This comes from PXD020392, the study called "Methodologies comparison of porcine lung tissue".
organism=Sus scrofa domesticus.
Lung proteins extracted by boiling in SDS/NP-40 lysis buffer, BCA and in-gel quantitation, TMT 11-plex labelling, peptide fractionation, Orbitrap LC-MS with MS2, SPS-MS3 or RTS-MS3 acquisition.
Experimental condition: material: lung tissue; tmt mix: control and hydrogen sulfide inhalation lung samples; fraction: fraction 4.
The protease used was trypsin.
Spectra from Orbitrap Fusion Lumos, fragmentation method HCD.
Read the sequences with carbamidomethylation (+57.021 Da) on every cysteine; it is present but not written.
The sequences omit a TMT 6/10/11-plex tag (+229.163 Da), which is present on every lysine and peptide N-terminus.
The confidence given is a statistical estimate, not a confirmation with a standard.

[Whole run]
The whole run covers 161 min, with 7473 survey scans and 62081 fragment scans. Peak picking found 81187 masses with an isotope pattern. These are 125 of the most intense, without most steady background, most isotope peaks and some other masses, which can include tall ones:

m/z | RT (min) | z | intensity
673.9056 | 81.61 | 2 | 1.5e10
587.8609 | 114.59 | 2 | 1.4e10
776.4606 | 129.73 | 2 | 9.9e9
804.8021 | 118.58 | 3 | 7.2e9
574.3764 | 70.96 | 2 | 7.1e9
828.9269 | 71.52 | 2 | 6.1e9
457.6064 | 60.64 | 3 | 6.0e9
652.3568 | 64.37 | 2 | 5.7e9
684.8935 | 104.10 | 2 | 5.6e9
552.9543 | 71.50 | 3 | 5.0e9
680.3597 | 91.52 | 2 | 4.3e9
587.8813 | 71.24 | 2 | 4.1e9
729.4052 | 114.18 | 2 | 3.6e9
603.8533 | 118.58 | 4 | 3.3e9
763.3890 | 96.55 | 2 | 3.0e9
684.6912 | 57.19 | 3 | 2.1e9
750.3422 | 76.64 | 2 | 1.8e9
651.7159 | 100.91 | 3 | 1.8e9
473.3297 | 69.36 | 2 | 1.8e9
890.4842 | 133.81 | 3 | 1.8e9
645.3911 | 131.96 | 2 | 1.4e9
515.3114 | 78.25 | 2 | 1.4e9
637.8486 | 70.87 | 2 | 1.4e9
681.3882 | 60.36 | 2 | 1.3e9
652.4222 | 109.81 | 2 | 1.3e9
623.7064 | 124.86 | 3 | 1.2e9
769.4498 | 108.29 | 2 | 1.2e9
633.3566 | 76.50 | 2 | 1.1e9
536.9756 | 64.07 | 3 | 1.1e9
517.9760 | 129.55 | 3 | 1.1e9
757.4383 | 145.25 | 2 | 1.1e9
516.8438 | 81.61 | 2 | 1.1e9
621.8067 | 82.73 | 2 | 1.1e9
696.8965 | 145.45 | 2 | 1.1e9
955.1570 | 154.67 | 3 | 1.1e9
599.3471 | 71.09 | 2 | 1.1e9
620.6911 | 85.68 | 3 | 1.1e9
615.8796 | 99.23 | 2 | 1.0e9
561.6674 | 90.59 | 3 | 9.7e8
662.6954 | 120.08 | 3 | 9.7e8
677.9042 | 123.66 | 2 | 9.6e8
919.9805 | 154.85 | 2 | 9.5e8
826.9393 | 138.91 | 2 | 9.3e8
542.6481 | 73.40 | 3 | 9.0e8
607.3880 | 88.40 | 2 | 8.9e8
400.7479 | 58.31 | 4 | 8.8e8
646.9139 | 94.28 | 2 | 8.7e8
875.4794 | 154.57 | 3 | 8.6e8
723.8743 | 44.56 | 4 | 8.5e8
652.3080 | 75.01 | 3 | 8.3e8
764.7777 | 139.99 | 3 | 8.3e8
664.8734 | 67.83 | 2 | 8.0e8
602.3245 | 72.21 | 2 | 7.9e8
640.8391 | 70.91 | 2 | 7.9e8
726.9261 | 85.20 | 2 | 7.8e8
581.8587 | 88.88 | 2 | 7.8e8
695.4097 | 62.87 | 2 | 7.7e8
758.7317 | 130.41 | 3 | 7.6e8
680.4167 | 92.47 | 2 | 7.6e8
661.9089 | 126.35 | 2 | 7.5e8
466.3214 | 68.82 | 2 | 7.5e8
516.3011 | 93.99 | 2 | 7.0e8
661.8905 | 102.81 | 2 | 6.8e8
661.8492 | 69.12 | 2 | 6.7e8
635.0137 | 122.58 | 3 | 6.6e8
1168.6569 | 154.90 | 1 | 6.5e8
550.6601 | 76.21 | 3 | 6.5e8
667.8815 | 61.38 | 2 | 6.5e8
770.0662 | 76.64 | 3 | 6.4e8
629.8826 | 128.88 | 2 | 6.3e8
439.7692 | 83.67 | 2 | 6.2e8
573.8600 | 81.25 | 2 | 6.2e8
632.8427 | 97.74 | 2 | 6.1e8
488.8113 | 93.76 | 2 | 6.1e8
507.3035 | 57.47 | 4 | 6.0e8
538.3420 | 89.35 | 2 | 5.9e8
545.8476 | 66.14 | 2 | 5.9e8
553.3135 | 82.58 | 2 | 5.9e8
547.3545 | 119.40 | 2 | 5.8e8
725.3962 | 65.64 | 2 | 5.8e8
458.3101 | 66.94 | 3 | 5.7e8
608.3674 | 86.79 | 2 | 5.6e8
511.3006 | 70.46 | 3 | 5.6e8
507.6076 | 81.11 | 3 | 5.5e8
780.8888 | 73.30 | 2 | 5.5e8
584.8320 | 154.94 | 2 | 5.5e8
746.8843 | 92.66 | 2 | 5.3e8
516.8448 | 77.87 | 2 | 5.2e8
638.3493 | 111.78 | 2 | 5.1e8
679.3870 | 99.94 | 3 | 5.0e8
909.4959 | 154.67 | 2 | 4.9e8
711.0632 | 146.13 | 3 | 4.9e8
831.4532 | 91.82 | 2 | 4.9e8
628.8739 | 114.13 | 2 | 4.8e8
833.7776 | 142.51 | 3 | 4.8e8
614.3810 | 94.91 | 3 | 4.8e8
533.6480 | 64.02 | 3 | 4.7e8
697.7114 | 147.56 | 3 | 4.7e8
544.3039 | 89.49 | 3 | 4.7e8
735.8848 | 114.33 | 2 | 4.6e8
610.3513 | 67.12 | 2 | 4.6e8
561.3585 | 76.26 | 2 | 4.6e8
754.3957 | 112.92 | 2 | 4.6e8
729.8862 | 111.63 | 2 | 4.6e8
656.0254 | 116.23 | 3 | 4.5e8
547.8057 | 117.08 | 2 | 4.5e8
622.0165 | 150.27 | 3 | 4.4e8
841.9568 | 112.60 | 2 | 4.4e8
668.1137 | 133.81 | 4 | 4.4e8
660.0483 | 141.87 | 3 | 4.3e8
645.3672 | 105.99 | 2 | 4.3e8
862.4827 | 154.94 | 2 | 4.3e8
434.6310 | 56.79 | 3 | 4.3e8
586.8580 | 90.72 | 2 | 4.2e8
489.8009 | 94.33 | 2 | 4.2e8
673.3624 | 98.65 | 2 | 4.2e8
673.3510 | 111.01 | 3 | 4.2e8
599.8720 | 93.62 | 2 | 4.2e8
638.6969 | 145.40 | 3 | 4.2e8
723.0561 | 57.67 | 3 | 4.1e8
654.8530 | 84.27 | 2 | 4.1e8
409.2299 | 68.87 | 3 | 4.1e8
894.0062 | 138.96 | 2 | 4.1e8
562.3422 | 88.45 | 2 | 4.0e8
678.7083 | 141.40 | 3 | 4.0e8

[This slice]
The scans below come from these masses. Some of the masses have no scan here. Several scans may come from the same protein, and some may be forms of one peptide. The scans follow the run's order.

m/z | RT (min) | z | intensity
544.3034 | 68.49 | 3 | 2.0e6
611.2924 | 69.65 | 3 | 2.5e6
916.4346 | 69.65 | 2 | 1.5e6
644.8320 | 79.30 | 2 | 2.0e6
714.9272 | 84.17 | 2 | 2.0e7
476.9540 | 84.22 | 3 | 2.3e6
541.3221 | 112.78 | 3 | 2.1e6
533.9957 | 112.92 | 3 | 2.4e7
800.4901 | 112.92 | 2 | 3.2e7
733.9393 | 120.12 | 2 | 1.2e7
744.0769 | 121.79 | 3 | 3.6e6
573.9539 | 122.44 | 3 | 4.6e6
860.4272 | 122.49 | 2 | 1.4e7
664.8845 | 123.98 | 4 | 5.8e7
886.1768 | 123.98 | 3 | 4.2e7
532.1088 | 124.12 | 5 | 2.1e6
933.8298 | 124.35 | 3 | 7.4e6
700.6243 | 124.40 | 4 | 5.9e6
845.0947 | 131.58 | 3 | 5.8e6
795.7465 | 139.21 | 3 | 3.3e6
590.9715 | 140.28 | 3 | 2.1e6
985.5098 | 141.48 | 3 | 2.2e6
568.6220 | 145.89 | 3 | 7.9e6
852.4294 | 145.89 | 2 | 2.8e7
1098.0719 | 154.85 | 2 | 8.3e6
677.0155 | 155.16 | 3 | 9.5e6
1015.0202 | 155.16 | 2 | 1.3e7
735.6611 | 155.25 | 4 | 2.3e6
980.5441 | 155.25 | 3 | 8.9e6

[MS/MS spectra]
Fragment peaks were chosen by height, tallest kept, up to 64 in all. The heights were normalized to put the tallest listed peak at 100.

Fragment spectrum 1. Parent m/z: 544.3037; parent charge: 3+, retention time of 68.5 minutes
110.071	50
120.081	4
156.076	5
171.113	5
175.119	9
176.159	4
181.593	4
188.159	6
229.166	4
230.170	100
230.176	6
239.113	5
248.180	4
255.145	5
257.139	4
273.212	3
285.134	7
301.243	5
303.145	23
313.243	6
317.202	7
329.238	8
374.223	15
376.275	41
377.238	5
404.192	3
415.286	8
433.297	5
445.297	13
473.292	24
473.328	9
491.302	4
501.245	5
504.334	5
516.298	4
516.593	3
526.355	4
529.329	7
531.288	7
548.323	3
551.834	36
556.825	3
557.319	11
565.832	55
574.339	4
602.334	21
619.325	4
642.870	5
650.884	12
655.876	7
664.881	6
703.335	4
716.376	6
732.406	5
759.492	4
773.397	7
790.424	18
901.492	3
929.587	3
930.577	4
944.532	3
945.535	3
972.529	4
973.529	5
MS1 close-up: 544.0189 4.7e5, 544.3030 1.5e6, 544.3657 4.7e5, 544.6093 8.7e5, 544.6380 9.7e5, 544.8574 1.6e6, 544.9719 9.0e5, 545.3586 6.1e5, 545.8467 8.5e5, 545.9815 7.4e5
Assignment: SGVENGKPTHF (confidence 99%)
Source protein: Filamin-B isoform 2 (A0A480YXA1)
Annotated peaks: 303.145 y2 +HF | 404.192 y3 +T | 501.245 y4 +P | 317.202 b1 +S | 374.223 b2 +G | 473.292 b3 +V | 602.334 b4 +E | 716.376 b5 +N | 773.397 b6 +G | 565.832 b7²⁺ +K | 664.881 b9²⁺ +PT | 285.134 y2-H2O | 556.825 b7-H2O²⁺ | 557.319 b7-NH3²⁺ | 655.876 b9-H2O²⁺ | 445.297 a3 | 574.339 a4 | 529.329 internal NGK | 110.071 immonium H | 120.081 immonium F | 230.170 tag ion

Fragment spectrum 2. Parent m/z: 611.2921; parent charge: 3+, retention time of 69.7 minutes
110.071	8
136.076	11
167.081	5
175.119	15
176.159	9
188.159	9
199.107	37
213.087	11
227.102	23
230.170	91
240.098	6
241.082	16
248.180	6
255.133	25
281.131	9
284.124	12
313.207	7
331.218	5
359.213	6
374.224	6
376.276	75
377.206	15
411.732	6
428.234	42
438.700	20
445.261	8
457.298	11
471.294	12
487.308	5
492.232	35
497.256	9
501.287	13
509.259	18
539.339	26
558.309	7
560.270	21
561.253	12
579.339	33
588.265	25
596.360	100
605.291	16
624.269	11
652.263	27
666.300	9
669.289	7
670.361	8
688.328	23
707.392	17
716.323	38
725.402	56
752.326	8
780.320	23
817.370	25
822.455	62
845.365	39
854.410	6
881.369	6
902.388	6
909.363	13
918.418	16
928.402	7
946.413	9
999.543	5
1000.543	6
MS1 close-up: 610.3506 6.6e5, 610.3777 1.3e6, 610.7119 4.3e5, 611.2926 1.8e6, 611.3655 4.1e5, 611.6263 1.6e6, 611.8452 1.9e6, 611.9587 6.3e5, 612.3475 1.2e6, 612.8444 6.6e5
Assignment: M[+15.9949]DCQETPEGYK (confidence 99%)
Source protein: Filamin-B isoform 2 (A0A480YXA1)
Annotated peaks: 376.276 y1 +K | 539.339 y2 +Y | 596.360 y3 +G | 725.402 y4 +E | 822.455 y5 +P | 411.732 y5²⁺ | 377.206 b1 +M[+15.9949] | 492.232 b2 +D | 652.263 b3 +C | 780.320 b4 +Q | 909.363 b5 +E | 579.339 y3-NH3 | 707.392 y4-H2O | 428.234 b2-CH4SO | 588.265 b3-CH4SO | 716.323 b4-CH4SO | 845.365 b5-CH4SO | 946.413 b6-CH4SO | 624.269 a3 | 752.326 a4 | 881.369 a5 | 605.291 precursor-H2O³⁺ | 199.107 internal TP | 227.102 internal PE | 284.124 internal PEG | 136.076 immonium Y | 230.170 tag ion

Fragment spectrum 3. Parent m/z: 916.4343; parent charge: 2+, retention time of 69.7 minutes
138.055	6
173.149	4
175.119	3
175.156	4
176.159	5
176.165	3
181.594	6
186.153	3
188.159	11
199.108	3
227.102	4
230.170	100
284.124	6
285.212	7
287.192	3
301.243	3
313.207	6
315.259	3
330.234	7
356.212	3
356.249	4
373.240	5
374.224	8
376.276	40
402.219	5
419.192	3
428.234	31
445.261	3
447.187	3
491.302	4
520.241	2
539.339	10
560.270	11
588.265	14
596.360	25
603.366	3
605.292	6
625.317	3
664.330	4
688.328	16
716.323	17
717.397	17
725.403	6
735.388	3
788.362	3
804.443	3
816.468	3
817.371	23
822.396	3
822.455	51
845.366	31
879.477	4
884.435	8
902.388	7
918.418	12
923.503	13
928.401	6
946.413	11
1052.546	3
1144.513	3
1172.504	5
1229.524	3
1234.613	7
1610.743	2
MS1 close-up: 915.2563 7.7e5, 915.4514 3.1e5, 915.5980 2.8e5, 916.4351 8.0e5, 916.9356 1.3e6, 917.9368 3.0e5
The same neutral mass as scan 2, at another charge and at about the same time. Shared peaks include scan 2's y1, y2, y3, y4 and y5.
Assignment: M[+15.9949]DCQETPEGYK (confidence 99%)
Source protein: Filamin-B isoform 2 (A0A480YXA1)
Annotated peaks: 376.276 y1 +K | 539.339 y2 +Y | 596.360 y3 +G | 725.403 y4 +E | 822.455 y5 +P | 923.503 y6 +T | 1052.546 y7 +E | 804.443 y5-H2O | 428.234 b2-CH4SO | 588.265 b3-CH4SO | 716.323 b4-CH4SO | 845.366 b5-CH4SO | 946.413 b6-CH4SO | 1172.504 b8-CH4SO | 1229.524 b9-CH4SO | 884.435 precursor-CH4SO²⁺ | 284.124 internal PEG | 447.187 internal PEGY | 230.170 tag ion

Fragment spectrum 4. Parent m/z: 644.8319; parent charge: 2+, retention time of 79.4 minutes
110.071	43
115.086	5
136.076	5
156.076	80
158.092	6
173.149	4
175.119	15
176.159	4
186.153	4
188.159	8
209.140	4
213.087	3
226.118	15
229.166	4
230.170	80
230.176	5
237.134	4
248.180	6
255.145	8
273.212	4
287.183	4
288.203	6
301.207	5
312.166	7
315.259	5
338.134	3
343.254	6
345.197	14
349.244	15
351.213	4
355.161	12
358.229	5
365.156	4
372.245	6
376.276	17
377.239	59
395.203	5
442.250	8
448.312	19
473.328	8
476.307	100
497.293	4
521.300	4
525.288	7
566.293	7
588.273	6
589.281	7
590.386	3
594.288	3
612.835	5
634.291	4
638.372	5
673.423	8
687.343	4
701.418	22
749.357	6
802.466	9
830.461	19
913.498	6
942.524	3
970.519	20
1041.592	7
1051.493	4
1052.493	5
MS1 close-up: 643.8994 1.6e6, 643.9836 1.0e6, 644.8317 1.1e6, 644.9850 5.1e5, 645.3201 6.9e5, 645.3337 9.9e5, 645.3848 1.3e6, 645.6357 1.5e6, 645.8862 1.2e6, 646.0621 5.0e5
Assignment: FVPQEM[+15.9949]GVH (confidence 99%)
Source protein: Filamin-B isoform 2 (A0A480YXA1)
Annotated peaks: 156.076 y1 +H | 255.145 y2 +V | 312.166 y3 +G | 377.239 b1 +F | 476.307 b2 +V | 701.418 b4 +PQ | 830.461 b5 +E | 237.134 y2-H2O | 395.203 y4-CH4SO | 749.357 y7-CH4SO | 913.498 b6-CH4SO | 970.519 b7-CH4SO | 349.244 a1 | 448.312 a2 | 673.423 a4 | 802.466 a5 | 612.835 precursor-CH4SO²⁺ | 226.118 internal PQ | 355.161 internal PQE | 110.071 immonium H | 230.170 tag ion

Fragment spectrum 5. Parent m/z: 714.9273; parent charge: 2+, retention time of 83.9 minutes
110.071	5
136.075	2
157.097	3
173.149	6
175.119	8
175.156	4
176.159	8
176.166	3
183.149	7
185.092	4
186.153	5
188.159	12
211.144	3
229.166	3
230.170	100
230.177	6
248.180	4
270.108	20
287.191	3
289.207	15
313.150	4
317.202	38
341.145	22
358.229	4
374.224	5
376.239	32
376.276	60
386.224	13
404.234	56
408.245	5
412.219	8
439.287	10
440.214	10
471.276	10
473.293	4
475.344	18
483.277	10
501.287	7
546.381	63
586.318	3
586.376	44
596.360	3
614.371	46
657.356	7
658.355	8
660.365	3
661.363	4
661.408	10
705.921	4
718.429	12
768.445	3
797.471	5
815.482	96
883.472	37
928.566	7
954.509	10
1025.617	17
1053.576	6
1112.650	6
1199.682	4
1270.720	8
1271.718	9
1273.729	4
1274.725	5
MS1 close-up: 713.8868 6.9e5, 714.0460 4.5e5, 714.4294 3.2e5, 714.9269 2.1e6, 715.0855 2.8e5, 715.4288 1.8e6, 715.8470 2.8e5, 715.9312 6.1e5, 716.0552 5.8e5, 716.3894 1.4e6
Assignment: SSPLPGDAVK (confidence 99%)
Source protein: Filamin-B isoform 2 (A0A480YXA1)
Annotated peaks: 376.276 y1 +K | 475.344 y2 +V | 546.381 y3 +A | 661.408 y4 +D | 718.429 y5 +G | 815.482 y6 +P | 408.245 y6²⁺ | 928.566 y7 +L | 1025.617 y8 +P | 1112.650 y9 +S | 317.202 b1 +S | 404.234 b2 +S | 501.287 b3 +P | 614.371 b4 +L | 768.445 b6 +PG | 883.472 b7 +D | 954.509 b8 +A | 1053.576 b9 +V | 797.471 y6-H2O | 386.224 b2-H2O | 483.277 b3-H2O | 596.360 b4-H2O | 289.207 a1 | 376.239 a2 | 473.293 a3 | 586.376 a4 | 705.921 precursor-H2O²⁺ | 157.097 internal SP-CO | 183.149 internal PL-CO | 185.092 internal SP | 211.144 internal PL | 270.108 internal PGD | 341.145 internal PGDA | 440.214 internal PGDAV | 230.170 tag ion

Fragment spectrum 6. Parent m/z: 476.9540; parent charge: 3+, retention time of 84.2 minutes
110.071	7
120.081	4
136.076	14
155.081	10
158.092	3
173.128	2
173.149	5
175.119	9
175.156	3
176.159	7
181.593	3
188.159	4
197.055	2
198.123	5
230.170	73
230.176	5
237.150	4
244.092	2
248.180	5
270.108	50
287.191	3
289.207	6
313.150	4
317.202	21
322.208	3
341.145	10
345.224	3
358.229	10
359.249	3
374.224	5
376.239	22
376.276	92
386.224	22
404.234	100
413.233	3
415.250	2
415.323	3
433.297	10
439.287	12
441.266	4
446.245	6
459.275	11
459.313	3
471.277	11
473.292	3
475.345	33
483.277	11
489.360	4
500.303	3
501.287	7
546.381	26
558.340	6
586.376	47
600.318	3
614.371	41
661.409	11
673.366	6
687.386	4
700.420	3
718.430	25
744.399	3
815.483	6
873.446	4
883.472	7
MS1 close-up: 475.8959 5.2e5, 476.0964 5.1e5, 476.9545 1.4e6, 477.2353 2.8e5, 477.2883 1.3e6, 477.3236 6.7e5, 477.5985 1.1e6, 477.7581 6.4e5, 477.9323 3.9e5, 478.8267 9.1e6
Same neutral mass as scan 5, at another charge and at about the same time. Shared peaks include scan 5's b4, b7, y1, y2, y3, y4, y5 and y6.
Assignment: SSPLPGDAVK (confidence 99%)
Source protein: Filamin-B isoform 2 (A0A480YXA1)
Annotated peaks: 376.276 y1 +K | 475.345 y2 +V | 546.381 y3 +A | 661.409 y4 +D | 718.430 y5 +G | 815.483 y6 +P | 317.202 b1 +S | 404.234 b2 +S | 501.287 b3 +P | 614.371 b4 +L | 883.472 b7 +PGD | 359.249 y1-NH3 | 700.420 y5-H2O | 386.224 b2-H2O | 483.277 b3-H2O | 289.207 a1 | 376.239 a2 | 473.292 a3 | 586.376 a4 | 471.277 precursor-NH3³⁺ | 155.081 internal PG | 244.092 internal GDA | 270.108 internal PGD | 341.145 internal PGDA | 230.170 tag ion

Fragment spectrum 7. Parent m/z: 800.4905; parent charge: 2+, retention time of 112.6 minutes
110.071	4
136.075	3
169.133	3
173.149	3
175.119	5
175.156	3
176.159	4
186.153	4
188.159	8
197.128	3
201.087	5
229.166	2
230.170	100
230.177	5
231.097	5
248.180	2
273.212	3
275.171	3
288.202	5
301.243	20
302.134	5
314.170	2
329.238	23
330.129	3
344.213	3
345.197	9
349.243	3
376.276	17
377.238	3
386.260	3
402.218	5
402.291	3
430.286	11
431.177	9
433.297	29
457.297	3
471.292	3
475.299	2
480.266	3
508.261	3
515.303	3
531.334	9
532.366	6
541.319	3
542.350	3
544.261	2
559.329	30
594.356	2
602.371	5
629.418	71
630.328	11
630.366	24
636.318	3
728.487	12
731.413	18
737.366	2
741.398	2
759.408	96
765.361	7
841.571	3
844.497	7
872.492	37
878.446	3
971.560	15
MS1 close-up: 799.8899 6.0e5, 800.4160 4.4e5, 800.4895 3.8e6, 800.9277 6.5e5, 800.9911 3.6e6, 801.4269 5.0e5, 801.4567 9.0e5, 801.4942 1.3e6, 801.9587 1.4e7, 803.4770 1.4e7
Assignment: VTEAEIVPVGK (confidence 99%)
Source protein: Filamin-B isoform 2 (A0A480YXA1)
Annotated peaks: 376.276 y1 +K | 433.297 y2 +G | 532.366 y3 +V | 629.418 y4 +P | 728.487 y5 +V | 841.571 y6 +I | 329.238 b1 +V | 430.286 b2 +T | 559.329 b3 +E | 630.366 b4 +A | 759.408 b5 +E | 872.492 b6 +I | 971.560 b7 +V | 541.319 b3-H2O | 741.398 b5-H2O | 301.243 a1 | 402.291 a2 | 531.334 a3 | 602.371 a4 | 731.413 a5 | 844.497 a6 | 169.133 internal VP-CO | 197.128 internal VP | 201.087 internal EA | 231.097 internal TE | 302.134 internal TEA | 314.170 internal AEI | 330.129 internal EAE | 431.177 internal TEAE | 230.170 tag ion

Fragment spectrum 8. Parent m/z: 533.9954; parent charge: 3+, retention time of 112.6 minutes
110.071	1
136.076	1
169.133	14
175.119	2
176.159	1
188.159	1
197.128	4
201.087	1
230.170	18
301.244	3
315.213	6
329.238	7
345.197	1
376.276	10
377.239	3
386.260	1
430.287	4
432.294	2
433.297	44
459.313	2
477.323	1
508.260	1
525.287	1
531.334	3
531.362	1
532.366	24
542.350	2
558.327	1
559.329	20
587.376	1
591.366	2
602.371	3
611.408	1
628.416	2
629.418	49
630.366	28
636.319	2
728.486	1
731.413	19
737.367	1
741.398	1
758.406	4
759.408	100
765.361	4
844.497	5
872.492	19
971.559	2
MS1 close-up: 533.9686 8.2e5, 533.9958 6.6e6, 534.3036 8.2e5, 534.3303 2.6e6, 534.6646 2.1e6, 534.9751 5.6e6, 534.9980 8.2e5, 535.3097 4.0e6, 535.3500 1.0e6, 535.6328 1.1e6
Same neutral mass as scan 7, in a different charge state and at about the same time. Recurring here: scan 7's b5, b6, b7, y1, y2, y3, y4 and y5.
Assignment: VTEAEIVPVGK (confidence 99%)
Source protein: Filamin-B isoform 2 (A0A480YXA1)
Annotated peaks: 376.276 y1 +K | 433.297 y2 +G | 532.366 y3 +V | 629.418 y4 +P | 315.213 y4²⁺ | 728.486 y5 +V | 329.238 b1 +V | 430.287 b2 +T | 559.329 b3 +E | 630.366 b4 +A | 759.408 b5 +E | 872.492 b6 +I | 971.559 b7 +V | 611.408 y4-H2O | 741.398 b5-H2O | 301.244 a1 | 531.334 a3 | 602.371 a4 | 731.413 a5 | 844.497 a6 | 169.133 internal VP-CO | 197.128 internal VP | 201.087 internal EA | 230.170 tag ion

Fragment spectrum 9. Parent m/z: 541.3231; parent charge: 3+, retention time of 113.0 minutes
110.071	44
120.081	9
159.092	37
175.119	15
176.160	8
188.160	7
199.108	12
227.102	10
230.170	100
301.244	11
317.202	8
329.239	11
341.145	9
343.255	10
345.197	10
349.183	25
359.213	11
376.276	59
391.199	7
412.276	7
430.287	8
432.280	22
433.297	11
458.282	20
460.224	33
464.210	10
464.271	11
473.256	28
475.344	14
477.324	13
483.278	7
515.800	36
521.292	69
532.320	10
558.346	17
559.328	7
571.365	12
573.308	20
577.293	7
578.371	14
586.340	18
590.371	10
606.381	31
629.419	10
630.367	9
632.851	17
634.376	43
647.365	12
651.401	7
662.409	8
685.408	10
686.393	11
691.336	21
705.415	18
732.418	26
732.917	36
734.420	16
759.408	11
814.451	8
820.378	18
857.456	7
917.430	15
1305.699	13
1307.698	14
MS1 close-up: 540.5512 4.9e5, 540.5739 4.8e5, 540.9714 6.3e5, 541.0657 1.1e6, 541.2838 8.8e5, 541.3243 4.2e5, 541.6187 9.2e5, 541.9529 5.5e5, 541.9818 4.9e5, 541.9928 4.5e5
Assignment: no peptide assigned

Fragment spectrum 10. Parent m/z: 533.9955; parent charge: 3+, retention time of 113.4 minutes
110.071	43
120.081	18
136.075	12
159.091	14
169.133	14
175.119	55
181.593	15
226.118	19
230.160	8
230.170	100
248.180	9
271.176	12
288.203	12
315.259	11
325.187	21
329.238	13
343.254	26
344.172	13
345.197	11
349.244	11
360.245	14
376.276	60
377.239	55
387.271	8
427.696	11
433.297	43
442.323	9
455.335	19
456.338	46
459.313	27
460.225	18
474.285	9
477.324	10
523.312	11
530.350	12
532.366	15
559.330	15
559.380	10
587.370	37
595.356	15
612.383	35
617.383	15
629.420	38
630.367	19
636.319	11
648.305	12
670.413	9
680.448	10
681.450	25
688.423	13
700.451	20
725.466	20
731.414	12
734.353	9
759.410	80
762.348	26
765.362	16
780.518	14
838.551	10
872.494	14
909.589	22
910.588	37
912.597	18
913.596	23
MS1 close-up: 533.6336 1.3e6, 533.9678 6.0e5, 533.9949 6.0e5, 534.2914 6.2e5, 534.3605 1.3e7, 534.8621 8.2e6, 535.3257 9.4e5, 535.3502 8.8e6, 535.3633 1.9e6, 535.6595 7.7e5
Same precursor as scan 8. Shared peaks include that scan's b3, b4, b5, b6, y1, y2, y3 and y4.
Assignment: VTEAEIVPVGK (confidence 99%)
Source protein: Filamin-B isoform 2 (A0A480YXA1)
Annotated peaks: 376.276 y1 +K | 433.297 y2 +G | 532.366 y3 +V | 629.420 y4 +P | 329.238 b1 +V | 559.330 b3 +TE | 630.367 b4 +A | 759.410 b5 +E | 872.494 b6 +I | 731.414 a5 | 230.170 tag ion
Probably co-isolated: DDSTNHLLLWR, 3+, precursor 533.62. Ions: 175.119 y1 | 460.225 b2 | 474.285 y3 | 587.370 y4 | 648.305 b4 | 700.451 y5 | 762.348 b5

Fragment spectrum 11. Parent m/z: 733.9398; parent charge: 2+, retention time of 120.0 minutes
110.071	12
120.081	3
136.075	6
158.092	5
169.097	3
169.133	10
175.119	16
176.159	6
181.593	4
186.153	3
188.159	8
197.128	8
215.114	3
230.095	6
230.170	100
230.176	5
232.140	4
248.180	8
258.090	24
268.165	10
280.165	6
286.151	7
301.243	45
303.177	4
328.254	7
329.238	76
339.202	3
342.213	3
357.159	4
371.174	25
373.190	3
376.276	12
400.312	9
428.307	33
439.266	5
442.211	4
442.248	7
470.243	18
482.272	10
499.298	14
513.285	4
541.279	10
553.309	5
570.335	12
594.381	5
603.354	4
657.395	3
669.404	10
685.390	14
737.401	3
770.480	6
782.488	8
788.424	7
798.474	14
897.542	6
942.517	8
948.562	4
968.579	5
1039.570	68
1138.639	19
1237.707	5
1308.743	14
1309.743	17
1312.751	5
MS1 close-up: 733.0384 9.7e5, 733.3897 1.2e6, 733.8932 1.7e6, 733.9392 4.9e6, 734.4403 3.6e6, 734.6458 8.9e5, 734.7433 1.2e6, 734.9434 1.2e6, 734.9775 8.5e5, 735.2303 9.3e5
Assignment: VVPCLVAPVAGR (confidence 99%)
Source protein: Filamin-B isoform 2 (A0A480YXA1)
Annotated peaks: 175.119 y1 +R | 232.140 y2 +G | 303.177 y3 +A | 499.298 y5 +PV | 570.335 y6 +A | 669.404 y7 +V | 782.488 y8 +L | 942.517 y9 +C | 1039.570 y10 +P | 1138.639 y11 +V | 329.238 b1 +V | 428.307 b2 +V | 685.390 b4 +PC | 798.474 b5 +L | 897.542 b6 +V | 968.579 b7 +A | 158.092 y1-NH3 | 215.114 y2-NH3 | 286.151 y3-NH3 | 482.272 y5-NH3 | 553.309 y6-NH3 | 301.243 a1 | 400.312 a2 | 657.395 a4 | 770.480 a5 | 169.097 internal AP | 169.133 internal VP-CO | 197.128 internal VP | 230.095 internal PC-CO | 258.090 internal PC | 268.165 internal VAP | 339.202 internal APVA | 357.159 internal VPC | 371.174 internal PCL | 373.190 internal CLV | 470.243 internal VPCL | 541.279 internal PCLVA | 230.170 tag ion

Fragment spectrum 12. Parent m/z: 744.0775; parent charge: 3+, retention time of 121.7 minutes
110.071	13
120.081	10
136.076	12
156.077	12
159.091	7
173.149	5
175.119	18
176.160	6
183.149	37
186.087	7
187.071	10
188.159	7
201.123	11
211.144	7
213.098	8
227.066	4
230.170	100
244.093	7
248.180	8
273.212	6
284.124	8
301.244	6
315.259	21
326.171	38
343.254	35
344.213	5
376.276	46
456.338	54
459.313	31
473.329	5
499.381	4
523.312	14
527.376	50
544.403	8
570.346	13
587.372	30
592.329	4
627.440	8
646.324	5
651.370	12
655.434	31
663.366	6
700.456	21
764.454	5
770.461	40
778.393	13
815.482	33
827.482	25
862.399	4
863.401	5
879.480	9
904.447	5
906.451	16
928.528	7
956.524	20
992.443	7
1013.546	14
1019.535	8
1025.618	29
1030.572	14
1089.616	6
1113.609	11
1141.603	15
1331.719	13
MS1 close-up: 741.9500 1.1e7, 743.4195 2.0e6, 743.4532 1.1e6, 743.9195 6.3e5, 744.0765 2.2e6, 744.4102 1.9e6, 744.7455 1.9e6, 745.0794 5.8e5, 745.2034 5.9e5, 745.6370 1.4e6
Assignment: ILAQDGEGQPIDIQM[+15.9949]K (confidence 99%)
Source protein: Filamin-B isoform 2 (A0A480YXA1)
Annotated peaks: 376.276 y1 +K | 523.312 y2 +M[+15.9949] | 651.370 y3 +Q | 764.454 y4 +I | 879.480 y5 +D | 1089.616 y7 +PI | 343.254 b1 +I | 456.338 b2 +L | 527.376 b3 +A | 655.434 b4 +Q | 770.461 b5 +D | 827.482 b6 +G | 956.524 b7 +E | 1013.546 b8 +G | 1141.603 b9 +Q | 459.313 y2-CH4SO | 587.372 y3-CH4SO | 700.456 y4-CH4SO | 815.482 y5-CH4SO | 1025.618 y7-CH4SO | 315.259 a1 | 499.381 a3 | 627.440 a4 | 928.528 a7 | 1113.609 a9 | 244.093 internal GEG | 326.171 internal PID | 230.170 tag ion

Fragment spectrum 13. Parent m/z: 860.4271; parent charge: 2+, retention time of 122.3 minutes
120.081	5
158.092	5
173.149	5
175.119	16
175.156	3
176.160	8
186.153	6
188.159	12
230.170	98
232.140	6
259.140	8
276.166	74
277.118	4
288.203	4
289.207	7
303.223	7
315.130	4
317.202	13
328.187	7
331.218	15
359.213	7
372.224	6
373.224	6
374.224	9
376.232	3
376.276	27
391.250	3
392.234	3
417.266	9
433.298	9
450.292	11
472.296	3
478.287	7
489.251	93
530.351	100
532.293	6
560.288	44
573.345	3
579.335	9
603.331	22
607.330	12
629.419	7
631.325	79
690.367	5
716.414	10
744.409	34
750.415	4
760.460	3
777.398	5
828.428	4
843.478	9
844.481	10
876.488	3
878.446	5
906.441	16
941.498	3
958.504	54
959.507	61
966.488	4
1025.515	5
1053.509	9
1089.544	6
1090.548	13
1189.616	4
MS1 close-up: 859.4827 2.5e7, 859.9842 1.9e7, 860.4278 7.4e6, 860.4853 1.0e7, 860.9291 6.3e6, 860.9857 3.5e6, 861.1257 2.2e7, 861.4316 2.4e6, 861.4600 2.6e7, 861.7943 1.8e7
Assignment: TFEM[+15.9949]SEFIVDTR (confidence 99%)
Source protein: Filamin-B isoform 2 (A0A480YXA1)
Annotated peaks: 175.119 y1 +R | 276.166 y2 +T | 750.415 y6 | 966.488 y8 +SE | 331.218 b1 +T | 478.287 b2 +F | 607.330 b3 +E | 158.092 y1-NH3 | 259.140 y2-NH3 | 690.367 b4-CH4SO | 777.398 b5-CH4SO | 906.441 b6-CH4SO | 1053.509 b7-CH4SO | 303.223 a1 | 450.292 a2 | 579.335 a3 | 828.428 precursor-CH4SO²⁺ | 120.081 immonium F | 230.170 tag ion

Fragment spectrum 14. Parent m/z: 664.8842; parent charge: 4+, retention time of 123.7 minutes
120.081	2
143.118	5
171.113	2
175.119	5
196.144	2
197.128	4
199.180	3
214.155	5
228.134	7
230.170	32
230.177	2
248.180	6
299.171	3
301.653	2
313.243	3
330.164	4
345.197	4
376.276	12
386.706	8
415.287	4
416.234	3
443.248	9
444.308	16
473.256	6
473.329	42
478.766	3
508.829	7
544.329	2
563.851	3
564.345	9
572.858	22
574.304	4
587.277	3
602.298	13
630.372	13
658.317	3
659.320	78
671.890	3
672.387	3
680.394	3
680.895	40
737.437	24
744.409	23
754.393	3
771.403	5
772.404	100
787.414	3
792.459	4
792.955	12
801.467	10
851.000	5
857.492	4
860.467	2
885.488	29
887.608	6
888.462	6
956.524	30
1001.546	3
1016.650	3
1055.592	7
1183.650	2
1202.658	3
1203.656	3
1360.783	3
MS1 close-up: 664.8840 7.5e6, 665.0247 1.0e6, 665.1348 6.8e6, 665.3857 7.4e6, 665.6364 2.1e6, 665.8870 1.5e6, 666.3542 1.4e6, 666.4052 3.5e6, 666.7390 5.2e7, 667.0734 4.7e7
Assignment: DAGEGLLAVQITDQEGKPK (confidence 99%)
Source protein: Filamin-B isoform 2 (A0A480YXA1)
Annotated peaks: 376.276 y1 +K | 473.329 y2 +P | 887.608 y4 +GK | 444.308 y4²⁺ | 1016.650 y5 +E | 508.829 y5²⁺ | 572.858 y6²⁺ +Q | 630.372 y7²⁺ +D | 1360.783 y8 +T | 680.895 y8²⁺ | 737.437 y9²⁺ +I | 801.467 y10²⁺ +Q | 851.000 y11²⁺ +V | 345.197 b1 +D | 416.234 b2 +A | 473.256 b3 +G | 602.298 b4 +E | 659.320 b5 +G | 772.404 b6 +L | 885.488 b7 +L | 956.524 b8 +A | 1055.592 b9 +V | 1183.650 b10 +Q | 563.851 y6-H2O²⁺ | 564.345 y6-NH3²⁺ | 671.890 y8-H2O²⁺ | 672.387 y8-NH3²⁺ | 792.459 y10-H2O²⁺ | 792.955 y10-NH3²⁺ | 754.393 b6-H2O | 574.304 a4 | 744.409 a6 | 857.492 a7 | 143.118 internal GL-CO | 171.113 internal GL | 228.134 internal VQ | 299.171 internal AVQ | 330.164 internal ITD | 415.287 internal GK | 544.329 internal EGK | 230.170 tag ion

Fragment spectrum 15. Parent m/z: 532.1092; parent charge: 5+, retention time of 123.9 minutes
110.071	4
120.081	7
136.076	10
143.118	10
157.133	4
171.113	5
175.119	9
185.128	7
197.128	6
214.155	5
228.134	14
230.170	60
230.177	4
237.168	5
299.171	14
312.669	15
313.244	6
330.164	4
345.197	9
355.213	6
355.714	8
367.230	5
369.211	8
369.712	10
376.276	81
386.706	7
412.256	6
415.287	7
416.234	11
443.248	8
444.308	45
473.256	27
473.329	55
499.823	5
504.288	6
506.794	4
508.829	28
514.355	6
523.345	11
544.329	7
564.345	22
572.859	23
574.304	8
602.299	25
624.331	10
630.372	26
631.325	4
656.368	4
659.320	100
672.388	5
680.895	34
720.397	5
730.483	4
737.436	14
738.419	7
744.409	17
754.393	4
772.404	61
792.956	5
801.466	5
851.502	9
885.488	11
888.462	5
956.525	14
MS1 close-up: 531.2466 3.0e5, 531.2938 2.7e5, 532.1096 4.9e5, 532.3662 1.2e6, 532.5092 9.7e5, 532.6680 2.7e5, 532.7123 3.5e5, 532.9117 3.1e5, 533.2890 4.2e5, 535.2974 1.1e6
Same neutral mass as scan 14, in a different charge state and at about the same time. The peaks in common include scan 14's y2, y4²⁺, y5²⁺, y6²⁺, y7²⁺, y8²⁺, y9²⁺ and y10²⁺.
Assignment: DAGEGLLAVQITDQEGKPK (confidence 99%)
Source protein: Filamin-B isoform 2 (A0A480YXA1)
Annotated peaks: 376.276 y1 +K | 473.329 y2 +P | 237.168 y2²⁺ | 444.308 y4²⁺ +GK | 508.829 y5²⁺ +E | 572.859 y6²⁺ +Q | 630.372 y7²⁺ +D | 680.895 y8²⁺ +T | 737.436 y9²⁺ +I | 801.466 y10²⁺ +Q | 345.197 b1 +D | 416.234 b2 +A | 473.256 b3 +G | 602.299 b4 +E | 659.320 b5 +G | 772.404 b6 +L | 885.488 b7 +L | 956.525 b8 +A | 499.823 y5-H2O²⁺ | 564.345 y6-NH3²⁺ | 672.388 y8-NH3²⁺ | 792.956 y10-NH3²⁺ | 754.393 b6-H2O | 574.304 a4 | 631.325 a5 | 744.409 a6 | 143.118 internal GL-CO | 157.133 internal LA-CO | 171.113 internal GL | 185.128 internal LA | 228.134 internal VQ | 299.171 internal AVQ | 330.164 internal ITD | 412.256 internal LAVQ | 415.287 internal GK | 544.329 internal EGK | 230.170 tag ion

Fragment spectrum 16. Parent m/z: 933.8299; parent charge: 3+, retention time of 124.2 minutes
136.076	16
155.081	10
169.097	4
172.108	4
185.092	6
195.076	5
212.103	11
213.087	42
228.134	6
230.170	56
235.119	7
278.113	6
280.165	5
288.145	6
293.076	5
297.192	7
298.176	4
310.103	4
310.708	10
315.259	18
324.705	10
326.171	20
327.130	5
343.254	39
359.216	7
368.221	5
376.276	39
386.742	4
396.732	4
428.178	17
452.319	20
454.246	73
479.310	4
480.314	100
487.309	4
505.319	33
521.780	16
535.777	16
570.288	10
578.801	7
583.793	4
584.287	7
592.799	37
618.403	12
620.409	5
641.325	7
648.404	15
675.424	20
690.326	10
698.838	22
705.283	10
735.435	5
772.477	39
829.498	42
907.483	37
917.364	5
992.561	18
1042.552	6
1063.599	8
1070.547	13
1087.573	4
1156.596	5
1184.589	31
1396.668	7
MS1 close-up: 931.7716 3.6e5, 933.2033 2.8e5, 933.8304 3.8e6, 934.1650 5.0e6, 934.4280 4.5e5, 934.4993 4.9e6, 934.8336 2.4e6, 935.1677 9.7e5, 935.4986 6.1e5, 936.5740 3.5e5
Assignment: IHPASGDYNPDLVQAYGPGLEK (confidence 99%)
Source protein: Filamin-B isoform 2 (A0A480YXA1)
Annotated peaks: 376.276 y1 +K | 505.319 y2 +E | 618.403 y3 +L | 675.424 y4 +G | 772.477 y5 +P | 386.742 y5²⁺ | 829.498 y6 +G | 992.561 y7 +Y | 1063.599 y8 +A | 343.254 b1 +I | 480.314 b2 +H | 648.404 b4 +PA | 324.705 b4²⁺ | 735.435 b5 +S | 368.221 b5²⁺ | 396.732 b6²⁺ +G | 907.483 b7 +D | 454.246 b7²⁺ | 1070.547 b8 +Y | 535.777 b8²⁺ | 1184.589 b9 +N | 592.799 b9²⁺ | 641.325 b10²⁺ +P | 1396.668 b11 +D | 698.838 b11²⁺ | 487.309 y2-H2O | 359.216 b5-H2O²⁺ | 583.793 b9-H2O²⁺ | 584.287 b9-NH3²⁺ | 690.326 b11-NH3²⁺ | 315.259 a1 | 452.319 a2 | 620.409 a4 | 1042.552 a8 | 1156.596 a9 | 155.081 internal GP | 169.097 internal PA | 185.092 internal PD-CO | 212.103 internal NP | 213.087 internal PD | 228.134 internal VQ | 235.119 internal HP | 278.113 internal YN | 326.171 internal PDL | 327.130 internal NPD | 428.178 internal PASGD | 136.076 immonium Y | 230.170 tag ion

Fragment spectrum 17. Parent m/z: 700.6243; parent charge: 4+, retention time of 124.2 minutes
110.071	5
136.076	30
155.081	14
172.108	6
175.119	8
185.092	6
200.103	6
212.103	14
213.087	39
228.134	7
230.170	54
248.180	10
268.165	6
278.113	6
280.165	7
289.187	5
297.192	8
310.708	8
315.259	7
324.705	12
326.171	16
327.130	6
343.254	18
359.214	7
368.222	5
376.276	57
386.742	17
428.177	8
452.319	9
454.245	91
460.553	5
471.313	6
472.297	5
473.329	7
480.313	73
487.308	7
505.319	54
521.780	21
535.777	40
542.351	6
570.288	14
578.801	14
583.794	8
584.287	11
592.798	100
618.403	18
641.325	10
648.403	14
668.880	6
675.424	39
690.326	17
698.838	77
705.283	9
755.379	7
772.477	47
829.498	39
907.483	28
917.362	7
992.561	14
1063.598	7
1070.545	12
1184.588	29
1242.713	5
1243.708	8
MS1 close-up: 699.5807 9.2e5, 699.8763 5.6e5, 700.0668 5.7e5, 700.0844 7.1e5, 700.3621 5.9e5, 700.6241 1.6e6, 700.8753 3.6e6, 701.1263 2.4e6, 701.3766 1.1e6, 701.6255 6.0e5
The same neutral mass as scan 16, at another charge and at about the same time. The peaks in common include scan 16's y2, y3, y4, y5, y5²⁺, y6, y7 and y8.
Assignment: IHPASGDYNPDLVQAYGPGLEK (confidence 99%)
Source protein: Filamin-B isoform 2 (A0A480YXA1)
Annotated peaks: 376.276 y1 +K | 505.319 y2 +E | 618.403 y3 +L | 675.424 y4 +G | 772.477 y5 +P | 386.742 y5²⁺ | 829.498 y6 +G | 992.561 y7 +Y | 1063.598 y8 +A | 343.254 b1 +I | 480.313 b2 +H | 289.187 b3²⁺ +P | 648.403 b4 +A | 324.705 b4²⁺ | 368.222 b5²⁺ +S | 907.483 b7 +GD | 454.245 b7²⁺ | 1070.545 b8 +Y | 535.777 b8²⁺ | 1184.588 b9 +N | 592.798 b9²⁺ | 641.325 b10²⁺ +P | 698.838 b11²⁺ +D | 755.379 b12²⁺ +L | 487.308 y2-H2O | 359.214 b5-H2O²⁺ | 583.794 b9-H2O²⁺ | 584.287 b9-NH3²⁺ | 690.326 b11-NH3²⁺ | 315.259 a1 | 452.319 a2 | 155.081 internal GP | 172.108 internal QA-CO | 185.092 internal PD-CO | 200.103 internal QA | 212.103 internal NP | 213.087 internal PD | 228.134 internal VQ | 268.165 internal PGL | 278.113 internal YN | 326.171 internal PDL | 327.130 internal NPD | 428.177 internal PASGD | 110.071 immonium H | 136.076 immonium Y | 230.170 tag ion

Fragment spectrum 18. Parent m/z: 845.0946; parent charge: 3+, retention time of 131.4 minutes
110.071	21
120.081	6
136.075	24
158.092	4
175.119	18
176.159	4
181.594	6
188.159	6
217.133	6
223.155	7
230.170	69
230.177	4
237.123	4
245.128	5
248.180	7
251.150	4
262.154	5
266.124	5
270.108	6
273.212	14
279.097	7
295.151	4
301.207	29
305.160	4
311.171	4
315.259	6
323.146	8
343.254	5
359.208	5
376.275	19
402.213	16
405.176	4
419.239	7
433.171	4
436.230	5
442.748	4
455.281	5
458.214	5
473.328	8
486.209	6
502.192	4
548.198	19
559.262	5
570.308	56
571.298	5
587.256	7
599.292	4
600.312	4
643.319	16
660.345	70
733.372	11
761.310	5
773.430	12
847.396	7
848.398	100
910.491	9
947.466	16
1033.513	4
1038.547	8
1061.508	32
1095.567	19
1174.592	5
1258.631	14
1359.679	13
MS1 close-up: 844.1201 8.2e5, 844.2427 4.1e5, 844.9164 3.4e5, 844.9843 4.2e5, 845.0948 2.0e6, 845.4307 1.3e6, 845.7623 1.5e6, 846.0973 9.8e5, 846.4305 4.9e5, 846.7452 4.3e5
Assignment: APGDYDVNITYGGAHIPGSPFR (confidence 99%)
Source protein: Filamin-B isoform 2 (A0A480YXA1)
Annotated peaks: 175.119 y1 +R | 419.239 y3 +PF | 660.345 y6 +PGS | 773.430 y7 +I | 910.491 y8 +H | 1038.547 y10 +GA | 1095.567 y11 +G | 1258.631 y12 +Y | 1359.679 y13 +T | 301.207 b1 +A | 455.281 b3 +PG | 570.308 b4 +D | 733.372 b5 +Y | 848.398 b6 +D | 947.466 b7 +V | 1061.508 b8 +N | 1174.592 b9 +I | 158.092 y1-NH3 | 305.160 y2-NH3 | 402.213 y3-NH3 | 245.128 y4-NH3²⁺ | 643.319 y6-NH3 | 273.212 a1 | 1033.513 a8 | 223.155 internal HI-CO | 251.150 internal HI | 266.124 internal GAH | 270.108 internal PGD | 279.097 internal DY | 323.146 internal GGAH | 433.171 internal PGDY | 548.198 internal PGDYD | 110.071 immonium H | 120.081 immonium F | 136.075 immonium Y | 230.170 tag ion

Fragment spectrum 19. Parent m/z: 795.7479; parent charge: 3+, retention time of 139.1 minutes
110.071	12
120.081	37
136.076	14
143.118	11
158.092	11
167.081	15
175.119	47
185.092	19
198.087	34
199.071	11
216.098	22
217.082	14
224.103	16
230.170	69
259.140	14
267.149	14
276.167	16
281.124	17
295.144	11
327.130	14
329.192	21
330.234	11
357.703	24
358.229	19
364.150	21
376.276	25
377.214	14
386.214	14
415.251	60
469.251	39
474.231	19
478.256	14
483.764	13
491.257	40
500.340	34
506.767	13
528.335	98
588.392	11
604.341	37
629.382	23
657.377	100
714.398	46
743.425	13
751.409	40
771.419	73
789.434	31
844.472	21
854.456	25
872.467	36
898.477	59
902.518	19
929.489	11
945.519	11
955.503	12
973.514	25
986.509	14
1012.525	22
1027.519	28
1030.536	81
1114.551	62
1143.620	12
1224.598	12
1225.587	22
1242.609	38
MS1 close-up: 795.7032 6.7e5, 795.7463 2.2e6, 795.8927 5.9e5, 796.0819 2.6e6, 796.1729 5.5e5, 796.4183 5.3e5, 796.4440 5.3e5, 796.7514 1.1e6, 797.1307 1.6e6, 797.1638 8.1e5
Assignment: GAGLEGGTTGIQSEFFINTTR (confidence 99%)
Source protein: Filamin-B isoform 2 (A0A480YXA1)
Annotated peaks: 175.119 y1 +R | 276.167 y2 +T | 377.214 y3 +T | 491.257 y4 +N | 604.341 y5 +I | 751.409 y6 +F | 898.477 y7 +F | 1027.519 y8 +E | 1114.551 y9 +S | 1242.609 y10 +Q | 358.229 b2 +GA | 415.251 b3 +G | 528.335 b4 +L | 657.377 b5 +E | 714.398 b6 +G | 771.419 b7 +G | 872.467 b8 +T | 973.514 b9 +T | 1030.536 b10 +G | 1143.620 b11 +I | 158.092 y1-NH3 | 259.140 y2-NH3 | 474.231 y4-NH3 | 1224.598 y10-H2O | 1225.587 y10-NH3 | 854.456 b8-H2O | 955.503 b9-H2O | 1012.525 b10-H2O | 330.234 a2 | 500.340 a4 | 629.382 a5 | 743.425 a7 | 844.472 a8 | 945.519 a9 | 198.087 internal QS-H2O | 199.071 internal SE-H2O | 216.098 internal QS | 217.082 internal SE | 267.149 internal FF-CO | 295.144 internal FF | 364.150 internal SEF | 120.081 immonium F | 230.170 tag ion

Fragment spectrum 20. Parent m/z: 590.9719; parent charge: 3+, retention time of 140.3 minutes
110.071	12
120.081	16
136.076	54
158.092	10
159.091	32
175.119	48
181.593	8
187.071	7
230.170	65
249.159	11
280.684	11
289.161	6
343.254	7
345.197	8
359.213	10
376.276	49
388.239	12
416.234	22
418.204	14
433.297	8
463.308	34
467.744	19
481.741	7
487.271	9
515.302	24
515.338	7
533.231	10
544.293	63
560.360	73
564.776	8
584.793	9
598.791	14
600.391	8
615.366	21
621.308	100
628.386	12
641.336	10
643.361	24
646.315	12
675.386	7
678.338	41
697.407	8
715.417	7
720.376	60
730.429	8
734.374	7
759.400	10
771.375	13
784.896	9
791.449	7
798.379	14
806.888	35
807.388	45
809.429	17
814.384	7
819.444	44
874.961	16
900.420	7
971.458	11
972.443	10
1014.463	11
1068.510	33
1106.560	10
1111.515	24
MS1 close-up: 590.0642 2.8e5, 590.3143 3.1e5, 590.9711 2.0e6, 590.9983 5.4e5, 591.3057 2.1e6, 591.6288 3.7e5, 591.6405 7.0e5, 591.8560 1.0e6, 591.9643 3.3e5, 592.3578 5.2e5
Assignment: GEAGVPAEFSIWTR and a sodium ion in place of a proton (+21.982 Da), position not fixed by the fragments (confidence 40%)
Source protein: Filamin-B isoform 2 (A0A480YXA1), if the peptide is right
Annotated peaks: 175.119 y1 +R | 809.429 y6 | 564.776 y9²⁺ +PAE[+21.9819] | 678.338 y12²⁺ +AGV | 416.234 b2 +GE | 487.271 b3 +A | 544.293 b4 +G | 643.361 b5 +V | 158.092 y1-NH3 | 1014.463 y8-NH3 | 1111.515 y9-NH3 | 388.239 a2 | 615.366 a5 | 120.081 immonium F | 159.091 immonium W | 230.170 tag ion

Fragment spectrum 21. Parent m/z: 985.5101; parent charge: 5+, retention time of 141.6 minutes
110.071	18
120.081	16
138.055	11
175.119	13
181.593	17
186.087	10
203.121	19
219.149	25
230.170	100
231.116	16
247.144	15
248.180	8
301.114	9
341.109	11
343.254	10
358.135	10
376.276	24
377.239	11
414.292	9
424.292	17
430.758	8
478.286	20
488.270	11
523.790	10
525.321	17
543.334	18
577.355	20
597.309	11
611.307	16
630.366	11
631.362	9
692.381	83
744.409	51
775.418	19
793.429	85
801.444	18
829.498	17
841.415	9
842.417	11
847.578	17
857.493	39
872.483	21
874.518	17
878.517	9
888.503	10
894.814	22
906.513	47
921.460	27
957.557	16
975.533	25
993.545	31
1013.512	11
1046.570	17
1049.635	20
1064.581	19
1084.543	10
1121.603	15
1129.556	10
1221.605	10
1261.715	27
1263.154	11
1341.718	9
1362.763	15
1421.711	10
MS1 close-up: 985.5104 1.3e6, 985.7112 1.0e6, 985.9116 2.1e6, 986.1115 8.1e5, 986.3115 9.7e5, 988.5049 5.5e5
Assignment: FTVDTISAGQGDVMVFVEDPEGNKEEAHVTPDSDKNK selected as M+1 (confidence 90%)
Source protein: Filamin-B isoform 2 (A0A480YXA1)
Annotated peaks: 376.276 y1 +K | 847.578 y3 +KN | 424.292 y3²⁺ | 1049.635 y5 +SD | 525.321 y5²⁺ | 1261.715 y7 +PD | 631.362 y7²⁺ | 1362.763 y8 +T | 1341.718 y18²⁺ | 894.814 y18³⁺ | 377.239 b1 +F | 478.286 b2 +T | 577.355 b3 +V | 692.381 b4 +D | 793.429 b5 +T | 906.513 b6 +I | 993.545 b7 +S | 1064.581 b8 +A | 1121.603 b9 +G | 1421.711 b12 +QGD | 775.418 b5-H2O | 888.503 b6-H2O | 975.533 b7-H2O | 1046.570 b8-H2O | 878.517 a6 | 186.087 internal GQ | 203.121 internal VM-CO | 219.149 internal VF-CO | 231.116 internal VM | 247.144 internal VF | 301.114 internal QGD | 358.135 internal GQGD | 110.071 immonium H | 120.081 immonium F | 230.170 tag ion

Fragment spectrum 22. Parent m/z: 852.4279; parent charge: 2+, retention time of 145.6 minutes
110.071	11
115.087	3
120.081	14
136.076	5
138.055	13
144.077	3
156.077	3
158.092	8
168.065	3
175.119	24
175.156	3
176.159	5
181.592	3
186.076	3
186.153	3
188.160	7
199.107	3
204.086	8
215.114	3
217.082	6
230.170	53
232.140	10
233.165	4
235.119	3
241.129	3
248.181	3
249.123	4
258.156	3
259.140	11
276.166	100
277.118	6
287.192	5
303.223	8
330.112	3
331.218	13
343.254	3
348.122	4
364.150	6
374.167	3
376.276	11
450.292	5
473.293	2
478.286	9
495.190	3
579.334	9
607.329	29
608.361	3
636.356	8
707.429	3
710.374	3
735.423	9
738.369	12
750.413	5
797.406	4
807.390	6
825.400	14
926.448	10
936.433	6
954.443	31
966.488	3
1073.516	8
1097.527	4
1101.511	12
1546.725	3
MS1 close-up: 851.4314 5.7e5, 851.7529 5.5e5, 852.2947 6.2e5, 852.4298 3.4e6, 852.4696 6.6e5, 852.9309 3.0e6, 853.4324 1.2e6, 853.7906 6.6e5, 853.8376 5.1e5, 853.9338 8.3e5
Against scan 13, this peptide measures about 16.00 Da lighter. The peaks in common include scan 13's b1, b2, b3, y1, y2, y6 and y8.
Assignment: TFEMSEFIVDTR (confidence 99%)
Source protein: Filamin-B isoform 2 (A0A480YXA1)
Annotated peaks: 175.119 y1 +R | 276.166 y2 +T | 750.413 y6 | 966.488 y8 +SE | 1097.527 y9 +M | 331.218 b1 +T | 478.286 b2 +F | 607.329 b3 +E | 738.369 b4 +M | 825.400 b5 +S | 954.443 b6 +E | 1101.511 b7 +F | 158.092 y1-NH3 | 258.156 y2-H2O | 259.140 y2-NH3 | 374.167 y3-NH3 | 807.390 b5-H2O | 936.433 b6-H2O | 303.223 a1 | 450.292 a2 | 579.334 a3 | 710.374 a4 | 797.406 a5 | 926.448 a6 | 1073.516 a7 | 217.082 internal SE | 249.123 internal FE-CO | 277.118 internal FE | 330.112 internal EMS-H2O | 348.122 internal EMS | 364.150 internal SEF | 495.190 internal FEMS | 120.081 immonium F | 230.170 tag ion

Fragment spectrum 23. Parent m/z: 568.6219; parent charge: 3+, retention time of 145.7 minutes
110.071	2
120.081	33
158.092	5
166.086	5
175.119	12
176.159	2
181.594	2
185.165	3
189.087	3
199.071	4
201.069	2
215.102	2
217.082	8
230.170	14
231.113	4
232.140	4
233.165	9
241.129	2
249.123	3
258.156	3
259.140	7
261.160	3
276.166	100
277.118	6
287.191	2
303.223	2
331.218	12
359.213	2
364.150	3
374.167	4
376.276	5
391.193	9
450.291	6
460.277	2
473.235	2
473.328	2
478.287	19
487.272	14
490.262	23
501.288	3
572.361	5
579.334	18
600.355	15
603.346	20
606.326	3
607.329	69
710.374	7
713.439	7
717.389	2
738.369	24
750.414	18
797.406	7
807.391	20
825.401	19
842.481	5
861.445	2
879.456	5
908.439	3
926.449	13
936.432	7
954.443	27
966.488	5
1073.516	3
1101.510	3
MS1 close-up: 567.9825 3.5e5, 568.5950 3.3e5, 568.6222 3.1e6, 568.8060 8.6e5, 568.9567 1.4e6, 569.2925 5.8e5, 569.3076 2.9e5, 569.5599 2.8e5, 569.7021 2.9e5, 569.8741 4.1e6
Same neutral mass as scan 22, at another charge and at about the same time. The peaks in common include that scan's b4, b5, b6, b7, y1, y2, y6 and y8.
Assignment: TFEMSEFIVDTR (confidence 99%)
Source protein: Filamin-B isoform 2 (A0A480YXA1)
Annotated peaks: 175.119 y1 +R | 276.166 y2 +T | 391.193 y3 +D | 490.262 y4 +V | 603.346 y5 +I | 750.414 y6 +F | 879.456 y7 +E | 966.488 y8 +S | 331.218 b1 +T | 478.287 b2 +F | 607.329 b3 +E | 738.369 b4 +M | 825.401 b5 +S | 954.443 b6 +E | 1101.510 b7 +F | 158.092 y1-NH3 | 258.156 y2-H2O | 259.140 y2-NH3 | 374.167 y3-NH3 | 473.235 y4-NH3 | 861.445 y7-H2O | 460.277 b2-H2O | 807.391 b5-H2O | 936.432 b6-H2O | 303.223 a1 | 450.291 a2 | 579.334 a3 | 710.374 a4 | 797.406 a5 | 926.449 a6 | 1073.516 a7 | 189.087 internal SE-CO | 199.071 internal SE-H2O | 215.102 internal VD | 217.082 internal SE | 233.165 internal FI-CO | 249.123 internal FE-CO | 261.160 internal FI | 277.118 internal FE | 364.150 internal SEF | 120.081 immonium F | 230.170 tag ion

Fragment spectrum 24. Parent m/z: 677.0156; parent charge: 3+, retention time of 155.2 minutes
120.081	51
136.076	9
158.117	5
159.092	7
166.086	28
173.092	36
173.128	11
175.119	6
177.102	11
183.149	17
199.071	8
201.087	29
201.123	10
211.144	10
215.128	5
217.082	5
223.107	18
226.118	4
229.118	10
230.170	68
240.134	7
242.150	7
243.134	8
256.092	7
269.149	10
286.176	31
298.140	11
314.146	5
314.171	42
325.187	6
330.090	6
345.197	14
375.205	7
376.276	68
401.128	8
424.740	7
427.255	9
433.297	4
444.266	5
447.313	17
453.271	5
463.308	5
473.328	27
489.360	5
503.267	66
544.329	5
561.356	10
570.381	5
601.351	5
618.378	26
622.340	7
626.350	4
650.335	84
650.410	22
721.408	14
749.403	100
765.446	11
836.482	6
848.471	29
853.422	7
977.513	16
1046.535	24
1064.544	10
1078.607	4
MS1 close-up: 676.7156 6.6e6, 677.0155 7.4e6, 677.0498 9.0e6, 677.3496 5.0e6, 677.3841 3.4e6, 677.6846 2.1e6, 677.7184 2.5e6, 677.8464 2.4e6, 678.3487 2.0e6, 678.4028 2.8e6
Assignment: SADFVVESIGSEVGSLGF (confidence 90%)
Source protein: Filamin-B isoform 2 (A0A480YXA1)
Annotated peaks: 166.086 y1 +F | 223.107 y2 +G | 503.267 b3 +SAD | 650.335 b4 +F | 749.403 b5 +V | 848.471 b6 +V | 977.513 b7 +E | 1064.544 b8 +S | 1046.535 b8-H2O | 622.340 a4 | 721.408 a5 | 120.081 immonium F | 230.170 tag ion

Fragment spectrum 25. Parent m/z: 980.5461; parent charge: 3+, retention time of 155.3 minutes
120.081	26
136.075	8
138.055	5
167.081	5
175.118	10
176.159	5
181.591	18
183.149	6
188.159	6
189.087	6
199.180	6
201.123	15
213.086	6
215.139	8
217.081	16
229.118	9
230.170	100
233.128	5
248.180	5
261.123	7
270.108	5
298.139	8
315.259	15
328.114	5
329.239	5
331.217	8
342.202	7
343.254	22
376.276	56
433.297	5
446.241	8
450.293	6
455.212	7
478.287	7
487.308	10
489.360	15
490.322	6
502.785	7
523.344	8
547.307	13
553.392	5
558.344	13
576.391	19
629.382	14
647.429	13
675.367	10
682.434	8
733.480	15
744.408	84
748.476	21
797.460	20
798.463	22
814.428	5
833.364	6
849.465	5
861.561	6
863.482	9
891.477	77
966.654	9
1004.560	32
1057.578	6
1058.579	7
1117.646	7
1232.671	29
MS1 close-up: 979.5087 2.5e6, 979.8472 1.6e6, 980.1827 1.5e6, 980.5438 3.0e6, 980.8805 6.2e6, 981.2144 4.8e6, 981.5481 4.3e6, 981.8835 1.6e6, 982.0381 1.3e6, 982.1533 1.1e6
Assignment: LGSAADFLLDISETDLSTLTASIK (confidence 99%)
Source protein: Filamin-B isoform 2 (A0A480YXA1)
Annotated peaks: 376.276 y1 +K | 489.360 y2 +I | 576.391 y3 +S | 647.429 y4 +A | 748.476 y5 +T | 861.561 y6 +L | 343.254 b1 +L | 487.308 b3 +GS | 558.344 b4 +A | 629.382 b5 +A | 744.408 b6 +D | 891.477 b7 +F | 1004.560 b8 +L | 1117.646 b9 +L | 1232.671 b10 +D | 315.259 a1 | 863.482 a7 | 189.087 internal ST | 201.123 internal IS | 215.139 internal TL | 217.081 internal SE | 229.118 internal LD | 342.202 internal LLD | 120.081 immonium F | 230.170 tag ion

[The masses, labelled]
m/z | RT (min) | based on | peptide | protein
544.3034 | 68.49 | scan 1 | SGVENGKPTHF | Filamin-B isoform 2 (A0A480YXA1)
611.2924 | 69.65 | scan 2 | M[+15.9949]DCQETPEGYK | Filamin-B isoform 2 (A0A480YXA1)
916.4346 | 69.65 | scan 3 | M[+15.9949]DCQETPEGYK | Filamin-B isoform 2 (A0A480YXA1)
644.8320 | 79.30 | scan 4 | FVPQEM[+15.9949]GVH | Filamin-B isoform 2 (A0A480YXA1)
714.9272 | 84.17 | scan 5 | SSPLPGDAVK | Filamin-B isoform 2 (A0A480YXA1)
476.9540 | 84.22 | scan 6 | SSPLPGDAVK | Filamin-B isoform 2 (A0A480YXA1)
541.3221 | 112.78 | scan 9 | not assigned | -
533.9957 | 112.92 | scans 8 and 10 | VTEAEIVPVGK | Filamin-B isoform 2 (A0A480YXA1)
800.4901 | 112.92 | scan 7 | VTEAEIVPVGK | Filamin-B isoform 2 (A0A480YXA1)
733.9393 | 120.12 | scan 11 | VVPCLVAPVAGR | Filamin-B isoform 2 (A0A480YXA1)
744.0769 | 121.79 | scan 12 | ILAQDGEGQPIDIQM[+15.9949]K | Filamin-B isoform 2 (A0A480YXA1)
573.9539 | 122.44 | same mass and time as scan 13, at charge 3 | TFEM[+15.9949]SEFIVDTR | Filamin-B isoform 2 (A0A480YXA1)
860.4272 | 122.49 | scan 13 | TFEM[+15.9949]SEFIVDTR | Filamin-B isoform 2 (A0A480YXA1)
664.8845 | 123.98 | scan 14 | DAGEGLLAVQITDQEGKPK | Filamin-B isoform 2 (A0A480YXA1)
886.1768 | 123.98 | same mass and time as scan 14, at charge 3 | DAGEGLLAVQITDQEGKPK | Filamin-B isoform 2 (A0A480YXA1)
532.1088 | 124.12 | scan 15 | DAGEGLLAVQITDQEGKPK | Filamin-B isoform 2 (A0A480YXA1)
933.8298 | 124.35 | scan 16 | IHPASGDYNPDLVQAYGPGLEK | Filamin-B isoform 2 (A0A480YXA1)
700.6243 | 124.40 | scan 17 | IHPASGDYNPDLVQAYGPGLEK | Filamin-B isoform 2 (A0A480YXA1)
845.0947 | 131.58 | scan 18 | APGDYDVNITYGGAHIPGSPFR | Filamin-B isoform 2 (A0A480YXA1)
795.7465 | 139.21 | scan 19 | GAGLEGGTTGIQSEFFINTTR | Filamin-B isoform 2 (A0A480YXA1)
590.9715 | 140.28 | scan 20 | GEAGVPAEFSIWTR plus a sodium ion in place of a proton (+21.982 Da), site not determined (only a guess) | Filamin-B isoform 2 (A0A480YXA1), if the peptide is right
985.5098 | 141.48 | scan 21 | FTVDTISAGQGDVMVFVEDPEGNKEEAHVTPDSDKNK selected as M+1 | Filamin-B isoform 2 (A0A480YXA1)
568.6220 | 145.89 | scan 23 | TFEMSEFIVDTR | Filamin-B isoform 2 (A0A480YXA1)
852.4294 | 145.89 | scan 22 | TFEMSEFIVDTR | Filamin-B isoform 2 (A0A480YXA1)
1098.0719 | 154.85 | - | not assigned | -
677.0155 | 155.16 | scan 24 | SADFVVESIGSEVGSLGF | Filamin-B isoform 2 (A0A480YXA1)
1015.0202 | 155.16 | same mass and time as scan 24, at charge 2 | SADFVVESIGSEVGSLGF | Filamin-B isoform 2 (A0A480YXA1)
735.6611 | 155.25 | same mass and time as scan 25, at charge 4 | LGSAADFLLDISETDLSTLTASIK | Filamin-B isoform 2 (A0A480YXA1)
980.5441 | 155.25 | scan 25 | LGSAADFLLDISETDLSTLTASIK | Filamin-B isoform 2 (A0A480YXA1)

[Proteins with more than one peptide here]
- Scans 1, 2, 3, 4, 5, 6, 7, 8, 10, 11, 12, 13, 14, 15, 16, 17, 18, 19, 21, 22, 23, 24 and 25: 15 peptides of Filamin-B isoform 2 (A0A480YXA1). These scans cover residues 307-343, 597-614, 666-687, 712-727, 888-898, 915-924, 1018-1029, 1439-1460, 1594-1612, 1968-1991, 2065-2076, 2188-2198, 2205-2213, 2439-2459 and 2477-2487 of its 2650 residues. Scan 20 may belong here too.